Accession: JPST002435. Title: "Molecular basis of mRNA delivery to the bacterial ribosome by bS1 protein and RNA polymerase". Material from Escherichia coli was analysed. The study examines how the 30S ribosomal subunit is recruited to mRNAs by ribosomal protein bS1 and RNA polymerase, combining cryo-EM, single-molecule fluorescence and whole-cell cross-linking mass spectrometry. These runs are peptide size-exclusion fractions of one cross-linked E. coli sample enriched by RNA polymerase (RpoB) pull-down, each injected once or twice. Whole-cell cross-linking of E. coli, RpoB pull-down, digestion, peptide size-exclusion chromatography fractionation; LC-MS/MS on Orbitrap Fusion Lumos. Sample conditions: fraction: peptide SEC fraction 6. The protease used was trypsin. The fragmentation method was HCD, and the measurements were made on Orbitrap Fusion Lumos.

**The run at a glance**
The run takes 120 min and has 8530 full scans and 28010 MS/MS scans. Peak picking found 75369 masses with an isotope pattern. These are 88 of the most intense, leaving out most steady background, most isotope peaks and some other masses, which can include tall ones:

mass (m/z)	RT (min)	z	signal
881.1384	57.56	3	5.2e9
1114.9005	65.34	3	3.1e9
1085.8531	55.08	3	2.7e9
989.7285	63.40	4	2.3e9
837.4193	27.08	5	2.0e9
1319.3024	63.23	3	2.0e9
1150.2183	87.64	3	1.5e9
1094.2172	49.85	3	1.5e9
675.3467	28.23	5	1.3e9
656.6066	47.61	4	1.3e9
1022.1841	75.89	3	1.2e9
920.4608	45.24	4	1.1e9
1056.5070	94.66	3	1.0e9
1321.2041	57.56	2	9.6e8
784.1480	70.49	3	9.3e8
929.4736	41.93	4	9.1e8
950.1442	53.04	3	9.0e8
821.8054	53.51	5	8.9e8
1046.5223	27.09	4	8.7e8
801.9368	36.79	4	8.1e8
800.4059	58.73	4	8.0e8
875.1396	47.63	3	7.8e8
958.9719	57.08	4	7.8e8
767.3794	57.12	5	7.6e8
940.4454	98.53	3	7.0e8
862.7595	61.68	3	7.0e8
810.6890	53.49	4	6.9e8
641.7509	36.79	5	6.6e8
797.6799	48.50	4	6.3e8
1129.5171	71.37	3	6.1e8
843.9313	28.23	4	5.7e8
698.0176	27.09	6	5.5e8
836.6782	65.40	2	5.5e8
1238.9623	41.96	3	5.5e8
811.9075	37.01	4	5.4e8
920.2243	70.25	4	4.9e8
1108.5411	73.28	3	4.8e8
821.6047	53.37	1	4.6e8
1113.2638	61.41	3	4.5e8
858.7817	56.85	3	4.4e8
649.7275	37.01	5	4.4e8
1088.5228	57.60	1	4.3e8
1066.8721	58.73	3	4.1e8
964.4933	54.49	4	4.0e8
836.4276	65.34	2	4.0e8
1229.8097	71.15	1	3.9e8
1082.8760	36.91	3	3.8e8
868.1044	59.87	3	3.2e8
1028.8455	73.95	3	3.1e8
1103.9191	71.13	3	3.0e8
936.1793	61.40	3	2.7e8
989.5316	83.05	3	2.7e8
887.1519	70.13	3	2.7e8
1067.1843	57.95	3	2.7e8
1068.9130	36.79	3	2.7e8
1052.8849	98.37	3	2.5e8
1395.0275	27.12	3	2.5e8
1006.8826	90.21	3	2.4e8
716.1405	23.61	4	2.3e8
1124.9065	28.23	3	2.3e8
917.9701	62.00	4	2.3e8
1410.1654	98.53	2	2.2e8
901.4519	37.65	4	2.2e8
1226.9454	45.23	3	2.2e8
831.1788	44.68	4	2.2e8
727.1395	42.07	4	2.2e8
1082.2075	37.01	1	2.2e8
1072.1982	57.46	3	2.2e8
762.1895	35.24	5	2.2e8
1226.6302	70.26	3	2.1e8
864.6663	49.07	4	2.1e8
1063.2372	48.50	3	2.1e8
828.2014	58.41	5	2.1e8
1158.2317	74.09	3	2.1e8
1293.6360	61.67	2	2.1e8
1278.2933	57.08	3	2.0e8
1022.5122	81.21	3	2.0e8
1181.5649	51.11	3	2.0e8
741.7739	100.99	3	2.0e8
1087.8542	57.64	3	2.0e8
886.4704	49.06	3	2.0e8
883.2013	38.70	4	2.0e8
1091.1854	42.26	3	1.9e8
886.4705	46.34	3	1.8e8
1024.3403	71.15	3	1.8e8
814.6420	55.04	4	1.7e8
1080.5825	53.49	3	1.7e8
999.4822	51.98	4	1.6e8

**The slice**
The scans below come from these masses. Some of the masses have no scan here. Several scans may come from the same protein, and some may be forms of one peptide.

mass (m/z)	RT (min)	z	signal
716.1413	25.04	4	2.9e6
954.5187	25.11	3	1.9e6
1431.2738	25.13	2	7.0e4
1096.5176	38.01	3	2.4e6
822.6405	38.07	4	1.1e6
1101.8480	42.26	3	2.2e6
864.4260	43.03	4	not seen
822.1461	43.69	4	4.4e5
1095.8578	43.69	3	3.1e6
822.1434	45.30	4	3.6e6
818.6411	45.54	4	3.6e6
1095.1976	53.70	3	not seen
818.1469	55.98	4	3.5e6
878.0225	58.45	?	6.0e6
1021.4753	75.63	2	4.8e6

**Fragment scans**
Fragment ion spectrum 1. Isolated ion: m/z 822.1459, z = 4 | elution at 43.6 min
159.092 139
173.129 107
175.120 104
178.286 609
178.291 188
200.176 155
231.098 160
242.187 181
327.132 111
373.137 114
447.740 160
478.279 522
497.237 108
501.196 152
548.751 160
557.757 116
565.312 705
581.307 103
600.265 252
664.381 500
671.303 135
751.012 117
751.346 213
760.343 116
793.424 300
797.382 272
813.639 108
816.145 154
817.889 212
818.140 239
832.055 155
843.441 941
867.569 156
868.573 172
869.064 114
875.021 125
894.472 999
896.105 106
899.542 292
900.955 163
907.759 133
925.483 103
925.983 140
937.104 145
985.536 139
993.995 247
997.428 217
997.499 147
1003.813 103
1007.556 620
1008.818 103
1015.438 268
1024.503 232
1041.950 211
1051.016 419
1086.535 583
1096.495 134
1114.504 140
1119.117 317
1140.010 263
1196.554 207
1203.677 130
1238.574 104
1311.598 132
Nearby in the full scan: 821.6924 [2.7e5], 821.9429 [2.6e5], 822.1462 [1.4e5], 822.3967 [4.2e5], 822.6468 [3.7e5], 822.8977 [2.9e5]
Peptide: unassigned

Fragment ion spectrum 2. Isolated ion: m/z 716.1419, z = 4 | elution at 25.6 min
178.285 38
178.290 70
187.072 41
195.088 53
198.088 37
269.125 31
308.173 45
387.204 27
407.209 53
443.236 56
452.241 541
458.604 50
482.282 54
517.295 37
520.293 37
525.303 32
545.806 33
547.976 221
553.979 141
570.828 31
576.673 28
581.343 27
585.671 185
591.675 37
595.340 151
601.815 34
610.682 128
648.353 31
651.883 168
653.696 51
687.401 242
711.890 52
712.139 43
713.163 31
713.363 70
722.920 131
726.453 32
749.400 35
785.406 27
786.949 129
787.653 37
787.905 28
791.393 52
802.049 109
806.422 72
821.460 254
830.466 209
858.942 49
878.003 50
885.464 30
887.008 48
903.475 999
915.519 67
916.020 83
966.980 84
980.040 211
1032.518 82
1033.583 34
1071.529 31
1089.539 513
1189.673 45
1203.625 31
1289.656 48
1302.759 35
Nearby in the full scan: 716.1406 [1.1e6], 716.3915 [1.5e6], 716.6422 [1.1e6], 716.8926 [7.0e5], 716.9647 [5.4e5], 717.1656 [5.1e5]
Peptide: GHIINKGEAIGVIAAQSIGEPGTQLTMR, probability 99%
From: DNA-directed RNA polymerase subunit beta' (rpoC, P0A8T8)
Fragment assignments:
178.285 38 none
178.290 70 none
187.072 41 int(GE)
195.088 53 b2
198.088 37 none
269.125 31 none
308.173 45 b3
387.204 27 none
407.209 53 y3
443.236 56 y8-H2O²⁺
452.241 541 y8²⁺
458.604 50 b14³⁺
482.282 54 b15³⁺
517.295 37 b10²⁺
520.293 37 y4
525.303 32 none
545.806 33 b11²⁺
547.976 221 none
553.979 141 b17³⁺
570.828 31 none
576.673 28 none
581.343 27 none
585.671 185 none
591.675 37 b18³⁺
595.340 151 b12²⁺
601.815 34 y11²⁺
610.682 128 b19³⁺
648.353 31 y5
651.883 168 b13²⁺
653.696 51 b20³⁺
687.401 242 b14²⁺
711.890 52 precursor-NH3⁴⁺
712.139 43 precursor-NH3⁴⁺ iso1
713.163 31 none
713.363 70 none
722.920 131 b15²⁺
726.453 32 none
749.400 35 y6
785.406 27 none
786.949 129 b16²⁺
787.653 37 none
787.905 28 none
791.393 52 none
802.049 109 none
806.422 72 y7
821.460 254 b17-H2O²⁺
830.466 209 b17²⁺
858.942 49 none
878.003 50 b18-H2O²⁺
885.464 30 y8-H2O
887.008 48 b18²⁺
903.475 999 y8
915.519 67 b19²⁺
916.020 83 b19²⁺ iso1
966.980 84 none
980.040 211 b20²⁺
1032.518 82 y9
1033.583 34 b10
1071.529 31 y10-H2O
1089.539 513 y10
1189.673 45 b12
1203.625 31 none
1289.656 48 y12
1302.759 35 b13

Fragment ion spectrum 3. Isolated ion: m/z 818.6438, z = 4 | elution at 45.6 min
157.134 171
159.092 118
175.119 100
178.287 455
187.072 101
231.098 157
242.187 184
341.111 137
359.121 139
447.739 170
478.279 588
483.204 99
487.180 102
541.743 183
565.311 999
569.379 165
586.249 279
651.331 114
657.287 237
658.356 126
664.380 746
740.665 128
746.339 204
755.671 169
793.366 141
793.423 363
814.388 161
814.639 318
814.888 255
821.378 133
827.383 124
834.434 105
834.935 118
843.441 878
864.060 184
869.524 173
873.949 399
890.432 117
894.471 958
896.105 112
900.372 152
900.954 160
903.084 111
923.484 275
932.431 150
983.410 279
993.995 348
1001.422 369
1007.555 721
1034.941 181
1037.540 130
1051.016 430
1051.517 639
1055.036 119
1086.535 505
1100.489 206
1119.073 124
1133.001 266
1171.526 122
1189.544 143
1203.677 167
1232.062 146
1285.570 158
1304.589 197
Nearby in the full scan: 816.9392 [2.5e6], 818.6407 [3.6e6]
Peptide: GDGEQVAGGETVANWDPHTM[Oxidation]PVITEVSGFVR, probability 99%
From: DNA-directed RNA polymerase subunit beta' (rpoC, P0A8T8)
Fragment assignments:
157.134 171 none
159.092 118 imm. W
175.119 100 y1
178.287 455 none
187.072 101 int(GE)
231.098 157 int(ET)
242.187 184 none
341.111 137 b4-H2O
359.121 139 b4
447.739 170 y8²⁺
478.279 588 y4
483.204 99 int(PHTM[Oxidation])
487.180 102 b5
541.743 183 none
565.311 999 y5
569.379 165 none
586.249 279 b6
651.331 114 none
657.287 237 b7
658.356 126 none
664.380 746 y6
740.665 128 none
746.339 204 none
755.671 169 none
793.366 141 none
793.423 363 y7
814.388 161 precursor-NH3⁴⁺
814.639 318 precursor-NH3⁴⁺ iso1
814.888 255 precursor-NH3⁴⁺ iso2
821.378 133 none
827.383 124 none
834.434 105 y15-H2O²⁺
834.935 118 y15-NH3²⁺
843.441 878 y15²⁺
864.060 184 none
869.524 173 none
873.949 399 none
890.432 117 none
894.471 958 y8
896.105 112 y25³⁺
900.372 152 b10
900.954 160 y16²⁺
903.084 111 none
923.484 275 none
932.431 150 none
983.410 279 b11-H2O
993.995 348 y17²⁺
1001.422 369 b11
1007.555 721 y9
1034.941 181 b20²⁺
1037.540 130 none
1051.016 430 y18²⁺
1051.517 639 y18²⁺ iso1
1055.036 119 none
1086.535 505 y19²⁺
1100.489 206 b12
1119.073 124 none
1133.001 266 b22²⁺
1171.526 122 b13
1189.544 143 b23²⁺
1203.677 167 y11
1232.062 146 none
1285.570 158 b14
1304.589 197 b25²⁺

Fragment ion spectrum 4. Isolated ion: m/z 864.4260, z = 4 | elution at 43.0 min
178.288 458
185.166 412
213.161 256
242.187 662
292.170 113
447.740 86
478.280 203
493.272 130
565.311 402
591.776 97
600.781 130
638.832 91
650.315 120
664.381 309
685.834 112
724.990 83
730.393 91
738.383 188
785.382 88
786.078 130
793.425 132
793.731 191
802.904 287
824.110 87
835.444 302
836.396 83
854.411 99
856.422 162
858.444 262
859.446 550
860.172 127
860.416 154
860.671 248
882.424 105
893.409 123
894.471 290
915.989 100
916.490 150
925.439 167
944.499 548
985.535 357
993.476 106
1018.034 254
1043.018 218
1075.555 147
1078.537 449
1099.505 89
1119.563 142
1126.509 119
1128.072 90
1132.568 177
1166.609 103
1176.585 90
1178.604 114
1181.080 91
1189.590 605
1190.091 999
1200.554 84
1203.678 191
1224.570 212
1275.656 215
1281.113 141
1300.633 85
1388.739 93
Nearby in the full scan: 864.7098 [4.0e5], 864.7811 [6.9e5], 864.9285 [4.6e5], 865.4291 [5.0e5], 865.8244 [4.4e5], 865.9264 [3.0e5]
Against scan 3, the neutral mass is about 183.13 Da heavier. Shared peaks include scan 3's y4, y5, y6, y7, y8, y8²⁺ and y11. Moved by the same mass, divided by the ion's charge: that scan's b20²⁺ to 1126.509 (b22²⁺ here), b22²⁺ to 1224.570 (b24²⁺ here), b23²⁺ to 1281.113 (b25²⁺ here).
Peptide: AKGDGEQVAGGETVANWDPHTMPVITEVSGFVR, probability 90%
From: DNA-directed RNA polymerase subunit beta' (rpoC, P0A8T8)
Fragment assignments:
178.288 458 none
185.166 412 none
213.161 256 none
242.187 662 none
292.170 113 none
447.740 86 y8²⁺
478.280 203 y4
493.272 130 none
565.311 402 y5
591.776 97 b13-H2O²⁺
600.781 130 b13²⁺
638.832 91 none
650.315 120 b14²⁺
664.381 309 y6
685.834 112 b15²⁺
724.990 83 none
730.393 91 none
738.383 188 none
785.382 88 b8
786.078 130 none
793.425 132 y7
793.731 191 none
802.904 287 none
824.110 87 none
835.444 302 y15²⁺
836.396 83 none
854.411 99 b25³⁺
856.422 162 b9
858.444 262 none
859.446 550 none
860.172 127 precursor-NH3⁴⁺
860.416 154 precursor-NH3⁴⁺ iso1
860.671 248 precursor-NH3⁴⁺ iso2
882.424 105 none
893.409 123 b18²⁺
894.471 290 y8
915.989 100 none
916.490 150 none
925.439 167 none
944.499 548 none
985.535 357 none
993.476 106 none
1018.034 254 none
1043.018 218 y18²⁺
1075.555 147 none
1078.537 449 y19²⁺
1099.505 89 b12
1119.563 142 y20-NH3²⁺
1126.509 119 b22²⁺
1128.072 90 y20²⁺
1132.568 177 none
1166.609 103 none
1176.585 90 none
1178.604 114 y21²⁺
1181.080 91 none
1189.590 605 none
1190.091 999 none
1200.554 84 b13
1203.678 191 y11
1224.570 212 b24²⁺
1275.656 215 none
1281.113 141 b25²⁺
1300.633 85 none
1388.739 93 none

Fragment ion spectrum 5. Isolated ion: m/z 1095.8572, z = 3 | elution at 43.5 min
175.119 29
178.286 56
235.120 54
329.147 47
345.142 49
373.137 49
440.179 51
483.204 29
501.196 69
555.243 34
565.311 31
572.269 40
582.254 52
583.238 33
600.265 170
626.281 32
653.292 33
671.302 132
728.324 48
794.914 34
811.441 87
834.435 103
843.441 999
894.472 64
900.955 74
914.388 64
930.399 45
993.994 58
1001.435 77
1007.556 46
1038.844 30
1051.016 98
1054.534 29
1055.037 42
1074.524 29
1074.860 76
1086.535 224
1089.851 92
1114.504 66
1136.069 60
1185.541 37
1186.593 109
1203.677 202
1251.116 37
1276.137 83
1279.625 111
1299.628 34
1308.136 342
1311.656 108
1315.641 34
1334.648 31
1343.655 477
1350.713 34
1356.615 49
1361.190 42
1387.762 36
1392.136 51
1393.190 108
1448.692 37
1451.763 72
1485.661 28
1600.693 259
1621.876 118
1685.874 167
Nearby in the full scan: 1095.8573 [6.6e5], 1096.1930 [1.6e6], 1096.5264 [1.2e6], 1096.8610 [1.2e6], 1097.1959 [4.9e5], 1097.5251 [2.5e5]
Relative to scan 3, the neutral mass is about 14.00 Da heavier. The peaks in common include that scan's y8, y9, y11, y15²⁺, y16²⁺, y17²⁺, y18²⁺ and y19²⁺. Moved by the same mass: scan 3's b5 to 501.196, b6 to 600.265, b7 to 671.302, b10 to 914.388, b12 to 1114.504.
Peptide: GDGE[Methyl]QVAGGETVANWDPHTM[Oxidation]PVITEVSGFVR, probability 60%; GD[Methyl]GEQVAGGETVANWDPHTM[Oxidation]PVITEVSGFVR, probability 25%
From: DNA-directed RNA polymerase subunit beta' (rpoC, P0A8T8)
Fragment assignments, taking the likeliest candidate:
175.119 29 y1
178.286 56 none
235.120 54 int(PH)
329.147 47 int(GE[Methyl]Q)
345.142 49 a4
373.137 49 b4
440.179 51 none
483.204 29 int(PHTM[Oxidation])
501.196 69 b5
555.243 34 none
565.311 31 y5
572.269 40 a6
582.254 52 b6-H2O
583.238 33 b6-NH3
600.265 170 b6
626.281 32 none
653.292 33 b7-H2O
671.302 132 b7
728.324 48 b8
794.914 34 y14²⁺
811.441 87 y15-CH4SO²⁺
834.435 103 y15-H2O²⁺
843.441 999 y15²⁺
894.472 64 y8
900.955 74 y16²⁺
914.388 64 b10
930.399 45 none
993.994 58 y17²⁺
1001.435 77 none
1007.556 46 y9
1038.844 30 none
1051.016 98 y18²⁺
1054.534 29 y19-CH4SO²⁺
1055.037 42 y19-CH4SO²⁺ iso1
1074.524 29 precursor-CH4SO³⁺
1074.860 76 precursor-CH4SO³⁺ iso1
1086.535 224 y19²⁺
1089.851 92 precursor-H2O³⁺
1114.504 66 b12
1136.069 60 y20²⁺
1185.541 37 b13
1186.593 109 y21²⁺
1203.677 202 y11
1251.116 37 y22²⁺
1276.137 83 y24-CH4SO²⁺
1279.625 111 y23²⁺
1299.628 34 y24-NH3²⁺
1308.136 342 y24²⁺
1311.656 108 y25-CH4SO²⁺
1315.641 34 none
1334.648 31 y25-H2O²⁺
1343.655 477 y25²⁺
1350.713 34 y12
1356.615 49 none
1361.190 42 y26-CH4SO²⁺
1387.762 36 y13-CH4SO
1392.136 51 none
1393.190 108 y26²⁺
1448.692 37 none
1451.763 72 y13
1485.661 28 b15
1600.693 259 b16
1621.876 118 y15-CH4SO
1685.874 167 y15

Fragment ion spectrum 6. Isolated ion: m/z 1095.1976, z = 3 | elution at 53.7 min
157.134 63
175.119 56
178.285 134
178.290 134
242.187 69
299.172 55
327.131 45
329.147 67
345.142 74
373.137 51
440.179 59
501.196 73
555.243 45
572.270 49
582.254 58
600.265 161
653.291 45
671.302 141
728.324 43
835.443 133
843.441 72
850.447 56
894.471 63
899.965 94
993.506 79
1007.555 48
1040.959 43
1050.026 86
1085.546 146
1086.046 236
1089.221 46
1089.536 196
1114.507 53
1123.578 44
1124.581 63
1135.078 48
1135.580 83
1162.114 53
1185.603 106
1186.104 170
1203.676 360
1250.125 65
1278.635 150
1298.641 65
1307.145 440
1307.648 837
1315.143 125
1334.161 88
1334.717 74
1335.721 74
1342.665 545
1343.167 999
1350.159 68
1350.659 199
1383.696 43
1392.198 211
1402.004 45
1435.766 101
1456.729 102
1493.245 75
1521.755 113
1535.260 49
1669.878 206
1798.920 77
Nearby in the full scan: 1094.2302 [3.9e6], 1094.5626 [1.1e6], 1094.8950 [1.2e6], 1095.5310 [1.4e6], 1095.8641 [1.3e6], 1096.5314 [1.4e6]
Peptide: unknown

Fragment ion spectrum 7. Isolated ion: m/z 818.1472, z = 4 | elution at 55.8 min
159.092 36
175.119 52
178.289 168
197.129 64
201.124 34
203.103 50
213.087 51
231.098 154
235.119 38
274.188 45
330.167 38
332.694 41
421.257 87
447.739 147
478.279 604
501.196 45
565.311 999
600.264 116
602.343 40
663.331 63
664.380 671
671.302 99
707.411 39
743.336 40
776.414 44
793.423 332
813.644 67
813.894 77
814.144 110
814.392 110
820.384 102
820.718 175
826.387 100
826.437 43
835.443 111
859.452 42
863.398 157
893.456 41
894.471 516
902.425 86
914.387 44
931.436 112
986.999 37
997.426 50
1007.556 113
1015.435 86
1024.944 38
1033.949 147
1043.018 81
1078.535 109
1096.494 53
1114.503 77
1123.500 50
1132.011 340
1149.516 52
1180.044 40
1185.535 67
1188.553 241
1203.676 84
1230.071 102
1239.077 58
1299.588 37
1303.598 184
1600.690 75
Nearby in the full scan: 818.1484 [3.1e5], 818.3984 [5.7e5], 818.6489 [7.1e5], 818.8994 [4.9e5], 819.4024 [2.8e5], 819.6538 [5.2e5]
Peptide: unknown

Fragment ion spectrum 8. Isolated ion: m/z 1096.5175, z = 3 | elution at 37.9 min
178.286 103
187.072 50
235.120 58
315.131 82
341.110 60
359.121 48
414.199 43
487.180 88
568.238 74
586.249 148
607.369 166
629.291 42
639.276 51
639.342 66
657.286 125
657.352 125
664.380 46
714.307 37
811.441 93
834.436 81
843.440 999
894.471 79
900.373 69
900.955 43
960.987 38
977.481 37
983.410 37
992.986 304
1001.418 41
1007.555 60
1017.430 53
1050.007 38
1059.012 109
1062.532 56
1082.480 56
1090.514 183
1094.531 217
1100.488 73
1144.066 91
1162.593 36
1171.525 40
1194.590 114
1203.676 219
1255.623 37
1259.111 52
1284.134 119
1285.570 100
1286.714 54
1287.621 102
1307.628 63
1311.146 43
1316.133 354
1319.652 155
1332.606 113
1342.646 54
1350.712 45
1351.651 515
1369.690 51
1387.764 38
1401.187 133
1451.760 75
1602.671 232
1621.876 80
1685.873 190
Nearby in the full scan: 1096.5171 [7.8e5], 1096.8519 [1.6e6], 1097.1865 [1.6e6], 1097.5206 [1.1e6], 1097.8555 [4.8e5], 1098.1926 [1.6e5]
Compared with scan 3, this peptide measures about 15.98 Da heavier. Recurring here: that scan's b13, b14, y6, y8, y9, y11, y15²⁺ and y16²⁺. Moved by the same mass, divided by the ion's charge: that scan's y18²⁺ to 1059.012, y19²⁺ to 1094.531.
Peptide: GDGEQVAGGETVANW[Oxidation]DPHTM[Oxidation]PVITEVSGFVR, probability 90%
From: DNA-directed RNA polymerase subunit beta' (rpoC, P0A8T8)
Fragment assignments:
178.286 103 none
187.072 50 int(GE)
235.120 58 int(PH)
315.131 82 int(GEQ)
341.110 60 b4-H2O
359.121 48 b4
414.199 43 int(GEQV)
487.180 88 b5
568.238 74 b6-H2O
586.249 148 b6
607.369 166 none
629.291 42 a7
639.276 51 b7-H2O
639.342 66 none
657.286 125 b7
657.352 125 none
664.380 46 y6
714.307 37 b8
811.441 93 y15-CH4SO²⁺
834.436 81 y15-H2O²⁺
843.440 999 y15²⁺
894.471 79 y8
900.373 69 b10
900.955 43 y16²⁺
960.987 38 none
977.481 37 none
983.410 37 b11-H2O
992.986 304 y17-H2O²⁺
1001.418 41 b11
1007.555 60 y9
1017.430 53 none
1050.007 38 y18-H2O²⁺
1059.012 109 y18²⁺
1062.532 56 y19-CH4SO²⁺
1082.480 56 b12-H2O
1090.514 183 precursor-H2O³⁺
1094.531 217 y19²⁺
1100.488 73 b12
1144.066 91 y20²⁺
1162.593 36 y21-CH4SO²⁺
1171.525 40 b13
1194.590 114 y21²⁺
1203.676 219 y11
1255.623 37 y23-CH4SO²⁺
1259.111 52 y22²⁺
1284.134 119 y24-CH4SO²⁺
1285.570 100 b14
1286.714 54 y12-CH4SO
1287.621 102 y23²⁺
1307.628 63 y24-NH3²⁺
1311.146 43 none
1316.133 354 y24²⁺
1319.652 155 y25-CH4SO²⁺
1332.606 113 none
1342.646 54 y25-H2O²⁺
1350.712 45 y12
1351.651 515 y25²⁺
1369.690 51 none
1387.764 38 y13-CH4SO
1401.187 133 y26²⁺
1451.760 75 y13
1602.671 232 b16
1621.876 80 y15-CH4SO
1685.873 190 y15

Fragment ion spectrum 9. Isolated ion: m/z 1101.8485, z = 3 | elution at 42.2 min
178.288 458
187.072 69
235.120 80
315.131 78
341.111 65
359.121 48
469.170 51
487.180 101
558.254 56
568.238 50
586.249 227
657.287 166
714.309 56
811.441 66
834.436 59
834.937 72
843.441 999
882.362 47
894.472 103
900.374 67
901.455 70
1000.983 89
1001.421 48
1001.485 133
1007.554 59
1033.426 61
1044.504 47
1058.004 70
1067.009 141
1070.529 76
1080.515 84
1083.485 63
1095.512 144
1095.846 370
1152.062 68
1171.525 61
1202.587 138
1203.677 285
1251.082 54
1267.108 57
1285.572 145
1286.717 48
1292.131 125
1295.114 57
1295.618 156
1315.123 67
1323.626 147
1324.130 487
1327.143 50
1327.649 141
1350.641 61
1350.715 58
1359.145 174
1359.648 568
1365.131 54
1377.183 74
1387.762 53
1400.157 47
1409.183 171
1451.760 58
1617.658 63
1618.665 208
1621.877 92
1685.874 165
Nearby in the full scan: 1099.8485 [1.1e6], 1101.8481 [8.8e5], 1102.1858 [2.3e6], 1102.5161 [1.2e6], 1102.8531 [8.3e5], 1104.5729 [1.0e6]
Relative to scan 8, the neutral mass is about 15.99 Da heavier. Shared peaks include scan 8's b14, y8, y9, y11, y12, y13, y15 and y15²⁺. Moved by the same mass, divided by the ion's charge: scan 8's b16 to 1618.665, y18²⁺ to 1067.009, y20²⁺ to 1152.062, y21²⁺ to 1202.587, y22²⁺ to 1267.108.
Peptide: GDGEQVAGGETVANW[Dioxidation]DPHTM[Oxidation]PVITEVSGFVR, probability 85%
From: DNA-directed RNA polymerase subunit beta' (rpoC, P0A8T8)
Fragment assignments:
178.288 458 none
187.072 69 int(GE)
235.120 80 int(PH)
315.131 78 int(GEQ)
341.111 65 b4-H2O
359.121 48 b4
469.170 51 b5-H2O
487.180 101 b5
558.254 56 a6
568.238 50 b6-H2O
586.249 227 b6
657.287 166 b7
714.309 56 b8
811.441 66 y15-CH4SO²⁺
834.436 59 y15-H2O²⁺
834.937 72 y15-H2O²⁺ iso1
843.441 999 y15²⁺
882.362 47 b10-H2O
894.472 103 y8
900.374 67 b10
901.455 70 none
1000.983 89 y17-H2O²⁺
1001.421 48 b11
1001.485 133 y17-NH3²⁺
1007.554 59 y9
1033.426 61 none
1044.504 47 y29³⁺
1058.004 70 y18-H2O²⁺
1067.009 141 y18²⁺
1070.529 76 none
1080.515 84 precursor-CH4SO³⁺
1083.485 63 none
1095.512 144 none
1095.846 370 precursor-H2O³⁺
1152.062 68 y20²⁺
1171.525 61 b13
1202.587 138 y21²⁺
1203.677 285 y11
1251.082 54 none
1267.108 57 y22²⁺
1285.572 145 b14
1286.717 48 y12-CH4SO
1292.131 125 y24-CH4SO²⁺
1295.114 57 none
1295.618 156 y23²⁺
1315.123 67 y24-H2O²⁺
1323.626 147 none
1324.130 487 y24²⁺
1327.143 50 none
1327.649 141 y25-CH4SO²⁺
1350.641 61 y25-H2O²⁺
1350.715 58 y12
1359.145 174 none
1359.648 568 y25²⁺
1365.131 54 none
1377.183 74 y26-CH4SO²⁺
1387.762 53 y13-CH4SO
1400.157 47 none
1409.183 171 y26²⁺
1451.760 58 y13
1617.658 63 none
1618.665 208 b16
1621.877 92 y15-CH4SO
1685.874 165 y15

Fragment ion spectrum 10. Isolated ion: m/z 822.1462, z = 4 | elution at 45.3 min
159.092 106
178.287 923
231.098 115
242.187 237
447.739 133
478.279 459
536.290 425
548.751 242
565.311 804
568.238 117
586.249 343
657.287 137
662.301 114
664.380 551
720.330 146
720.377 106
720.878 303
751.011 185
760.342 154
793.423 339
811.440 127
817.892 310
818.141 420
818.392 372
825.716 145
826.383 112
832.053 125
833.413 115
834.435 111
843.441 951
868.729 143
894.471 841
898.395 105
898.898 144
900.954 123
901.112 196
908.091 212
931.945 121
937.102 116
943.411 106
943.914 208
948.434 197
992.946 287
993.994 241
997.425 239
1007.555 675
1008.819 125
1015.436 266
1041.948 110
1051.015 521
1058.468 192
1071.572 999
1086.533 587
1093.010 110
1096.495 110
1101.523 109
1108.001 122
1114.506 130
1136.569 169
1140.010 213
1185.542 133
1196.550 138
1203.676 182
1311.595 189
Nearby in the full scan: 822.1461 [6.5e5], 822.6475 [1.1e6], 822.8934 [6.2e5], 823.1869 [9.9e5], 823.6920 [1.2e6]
Against scan 8, this peptide measures about 1.97 Da lighter. Recurring here: scan 8's b6, b7, y6, y8, y9, y11, y15²⁺ and y16²⁺.
Peptide: GDGEQVAGGE[Methyl]TVANWDPHTM[Oxidation]PVITEVSGFVR, probability 80%
From: DNA-directed RNA polymerase subunit beta' (rpoC, P0A8T8), if the peptide is right
Fragment assignments:
159.092 106 imm. W
178.287 923 none
231.098 115 int(TE)
242.187 237 none
447.739 133 y8²⁺
478.279 459 y4
536.290 425 none
548.751 242 none
565.311 804 y5
568.238 117 b6-H2O
586.249 343 b6
657.287 137 b7
662.301 114 none
664.380 551 y6
720.330 146 none
720.377 106 none
720.878 303 none
751.011 185 none
760.342 154 none
793.423 339 y7
811.440 127 y15-CH4SO²⁺
817.892 310 precursor-NH3⁴⁺
818.141 420 precursor-NH3⁴⁺ iso1
818.392 372 precursor-NH3⁴⁺ iso2
825.716 145 none
826.383 112 none
832.053 125 none
833.413 115 none
834.435 111 y15-H2O²⁺
843.441 951 y15²⁺
868.729 143 none
894.471 841 y8
898.395 105 none
898.898 144 none
900.954 123 y16²⁺
901.112 196 none
908.091 212 none
931.945 121 none
937.102 116 none
943.411 106 none
943.914 208 none
948.434 197 none
992.946 287 none
993.994 241 y17²⁺
997.425 239 b11-H2O
1007.555 675 y9
1008.819 125 none
1015.436 266 b11
1041.948 110 b20²⁺
1051.015 521 y18²⁺
1058.468 192 none
1071.572 999 none
1086.533 587 y19²⁺
1093.010 110 none
1096.495 110 b12-H2O
1101.523 109 none
1108.001 122 none
1114.506 130 b12
1136.569 169 none
1140.010 213 b22²⁺
1185.542 133 b13
1196.550 138 b23²⁺
1203.676 182 y11
1311.595 189 b25²⁺

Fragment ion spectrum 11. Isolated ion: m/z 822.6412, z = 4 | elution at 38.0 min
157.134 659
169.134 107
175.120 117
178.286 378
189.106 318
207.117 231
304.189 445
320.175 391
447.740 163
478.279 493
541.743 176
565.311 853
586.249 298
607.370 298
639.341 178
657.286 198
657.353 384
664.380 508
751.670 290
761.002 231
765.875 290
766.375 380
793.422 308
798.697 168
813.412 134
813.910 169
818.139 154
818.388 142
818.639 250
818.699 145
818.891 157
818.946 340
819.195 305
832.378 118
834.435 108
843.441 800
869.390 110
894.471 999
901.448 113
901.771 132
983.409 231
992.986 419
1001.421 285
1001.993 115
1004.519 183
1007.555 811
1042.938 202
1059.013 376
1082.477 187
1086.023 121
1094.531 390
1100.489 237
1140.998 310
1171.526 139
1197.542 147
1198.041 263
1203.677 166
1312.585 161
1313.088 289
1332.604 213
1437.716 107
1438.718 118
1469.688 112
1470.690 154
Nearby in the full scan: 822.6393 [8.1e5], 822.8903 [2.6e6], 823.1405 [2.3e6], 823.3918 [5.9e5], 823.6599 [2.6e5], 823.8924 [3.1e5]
Same neutral mass as scan 8, at another charge and at about the same time. Recurring here: that scan's b13, y6, y8, y9, y11, y15²⁺, y18²⁺ and y19²⁺.
Peptide: GDGEQVAGGETVANW[Oxidation]DPHTM[Oxidation]PVITEVSGFVR, probability 70%
From: DNA-directed RNA polymerase subunit beta' (rpoC, P0A8T8), if the peptide is right
Fragment assignments:
157.134 659 none
169.134 107 none
175.120 117 y1
178.286 378 none
189.106 318 none
207.117 231 none
304.189 445 none
320.175 391 none
447.740 163 y8²⁺
478.279 493 y4
541.743 176 none
565.311 853 y5
586.249 298 b6
607.370 298 none
639.341 178 none
657.286 198 b7
657.353 384 none
664.380 508 y6
751.670 290 none
761.002 231 none
765.875 290 none
766.375 380 none
793.422 308 y7
798.697 168 none
813.412 134 none
813.910 169 none
818.139 154 precursor-H2O⁴⁺
818.388 142 precursor-NH3⁴⁺
818.639 250 precursor-NH3⁴⁺ iso1
818.699 145 none
818.891 157 precursor-NH3⁴⁺ iso2
818.946 340 none
819.195 305 none
832.378 118 none
834.435 108 y15-H2O²⁺
843.441 800 y15²⁺
869.390 110 none
894.471 999 y8
901.448 113 none
901.771 132 none
983.409 231 b11-H2O
992.986 419 y17-H2O²⁺
1001.421 285 b11
1001.993 115 y17²⁺
1004.519 183 none
1007.555 811 y9
1042.938 202 b20²⁺
1059.013 376 y18²⁺
1082.477 187 b12-H2O
1086.023 121 y19-NH3²⁺
1094.531 390 y19²⁺
1100.489 237 b12
1140.998 310 b22²⁺
1171.526 139 b13
1197.542 147 b23²⁺
1198.041 263 b23²⁺ iso1
1203.677 166 y11
1312.585 161 b25²⁺
1313.088 289 b25²⁺ iso1
1332.604 213 none
1437.716 107 none
1438.718 118 none
1469.688 112 none
1470.690 154 none

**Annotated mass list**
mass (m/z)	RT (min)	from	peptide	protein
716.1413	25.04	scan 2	GHIINKGEAIGVIAAQSIGEPGTQLTMR	rpoC
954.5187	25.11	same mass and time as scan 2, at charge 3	GHIINKGEAIGVIAAQSIGEPGTQLTMR	rpoC
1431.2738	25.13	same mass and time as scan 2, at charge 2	GHIINKGEAIGVIAAQSIGEPGTQLTMR	rpoC
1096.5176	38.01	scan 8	GDGEQVAGGETVANW[Oxidation]DPHTM[Oxidation]PVITEVSGFVR	rpoC
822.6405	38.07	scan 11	GDGEQVAGGETVANW[Oxidation]DPHTM[Oxidation]PVITEVSGFVR (uncertain)	rpoC, if the peptide is right
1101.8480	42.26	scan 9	GDGEQVAGGETVANW[Dioxidation]DPHTM[Oxidation]PVITEVSGFVR	rpoC
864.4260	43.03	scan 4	AKGDGEQVAGGETVANWDPHTMPVITEVSGFVR	rpoC
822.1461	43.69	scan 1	unlabelled	-
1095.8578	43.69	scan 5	GDGE[Methyl]QVAGGETVANWDPHTM[Oxidation]PVITEVSGFVR (site uncertain)	rpoC
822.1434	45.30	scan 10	GDGEQVAGGE[Methyl]TVANWDPHTM[Oxidation]PVITEVSGFVR (uncertain)	rpoC, if the peptide is right
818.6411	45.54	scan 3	GDGEQVAGGETVANWDPHTM[Oxidation]PVITEVSGFVR	rpoC
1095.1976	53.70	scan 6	unlabelled	-
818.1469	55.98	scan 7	unlabelled	-
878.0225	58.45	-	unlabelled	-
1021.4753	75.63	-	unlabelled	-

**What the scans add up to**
- Scans 2, 3, 4, 5, 8 and 9: 3 peptides of DNA-directed RNA polymerase subunit beta' (rpoC, P0A8T8). These scans cover residues 906-933 and 1004-1036 of its 1407 residues. Scans 10 and 11 may belong here too.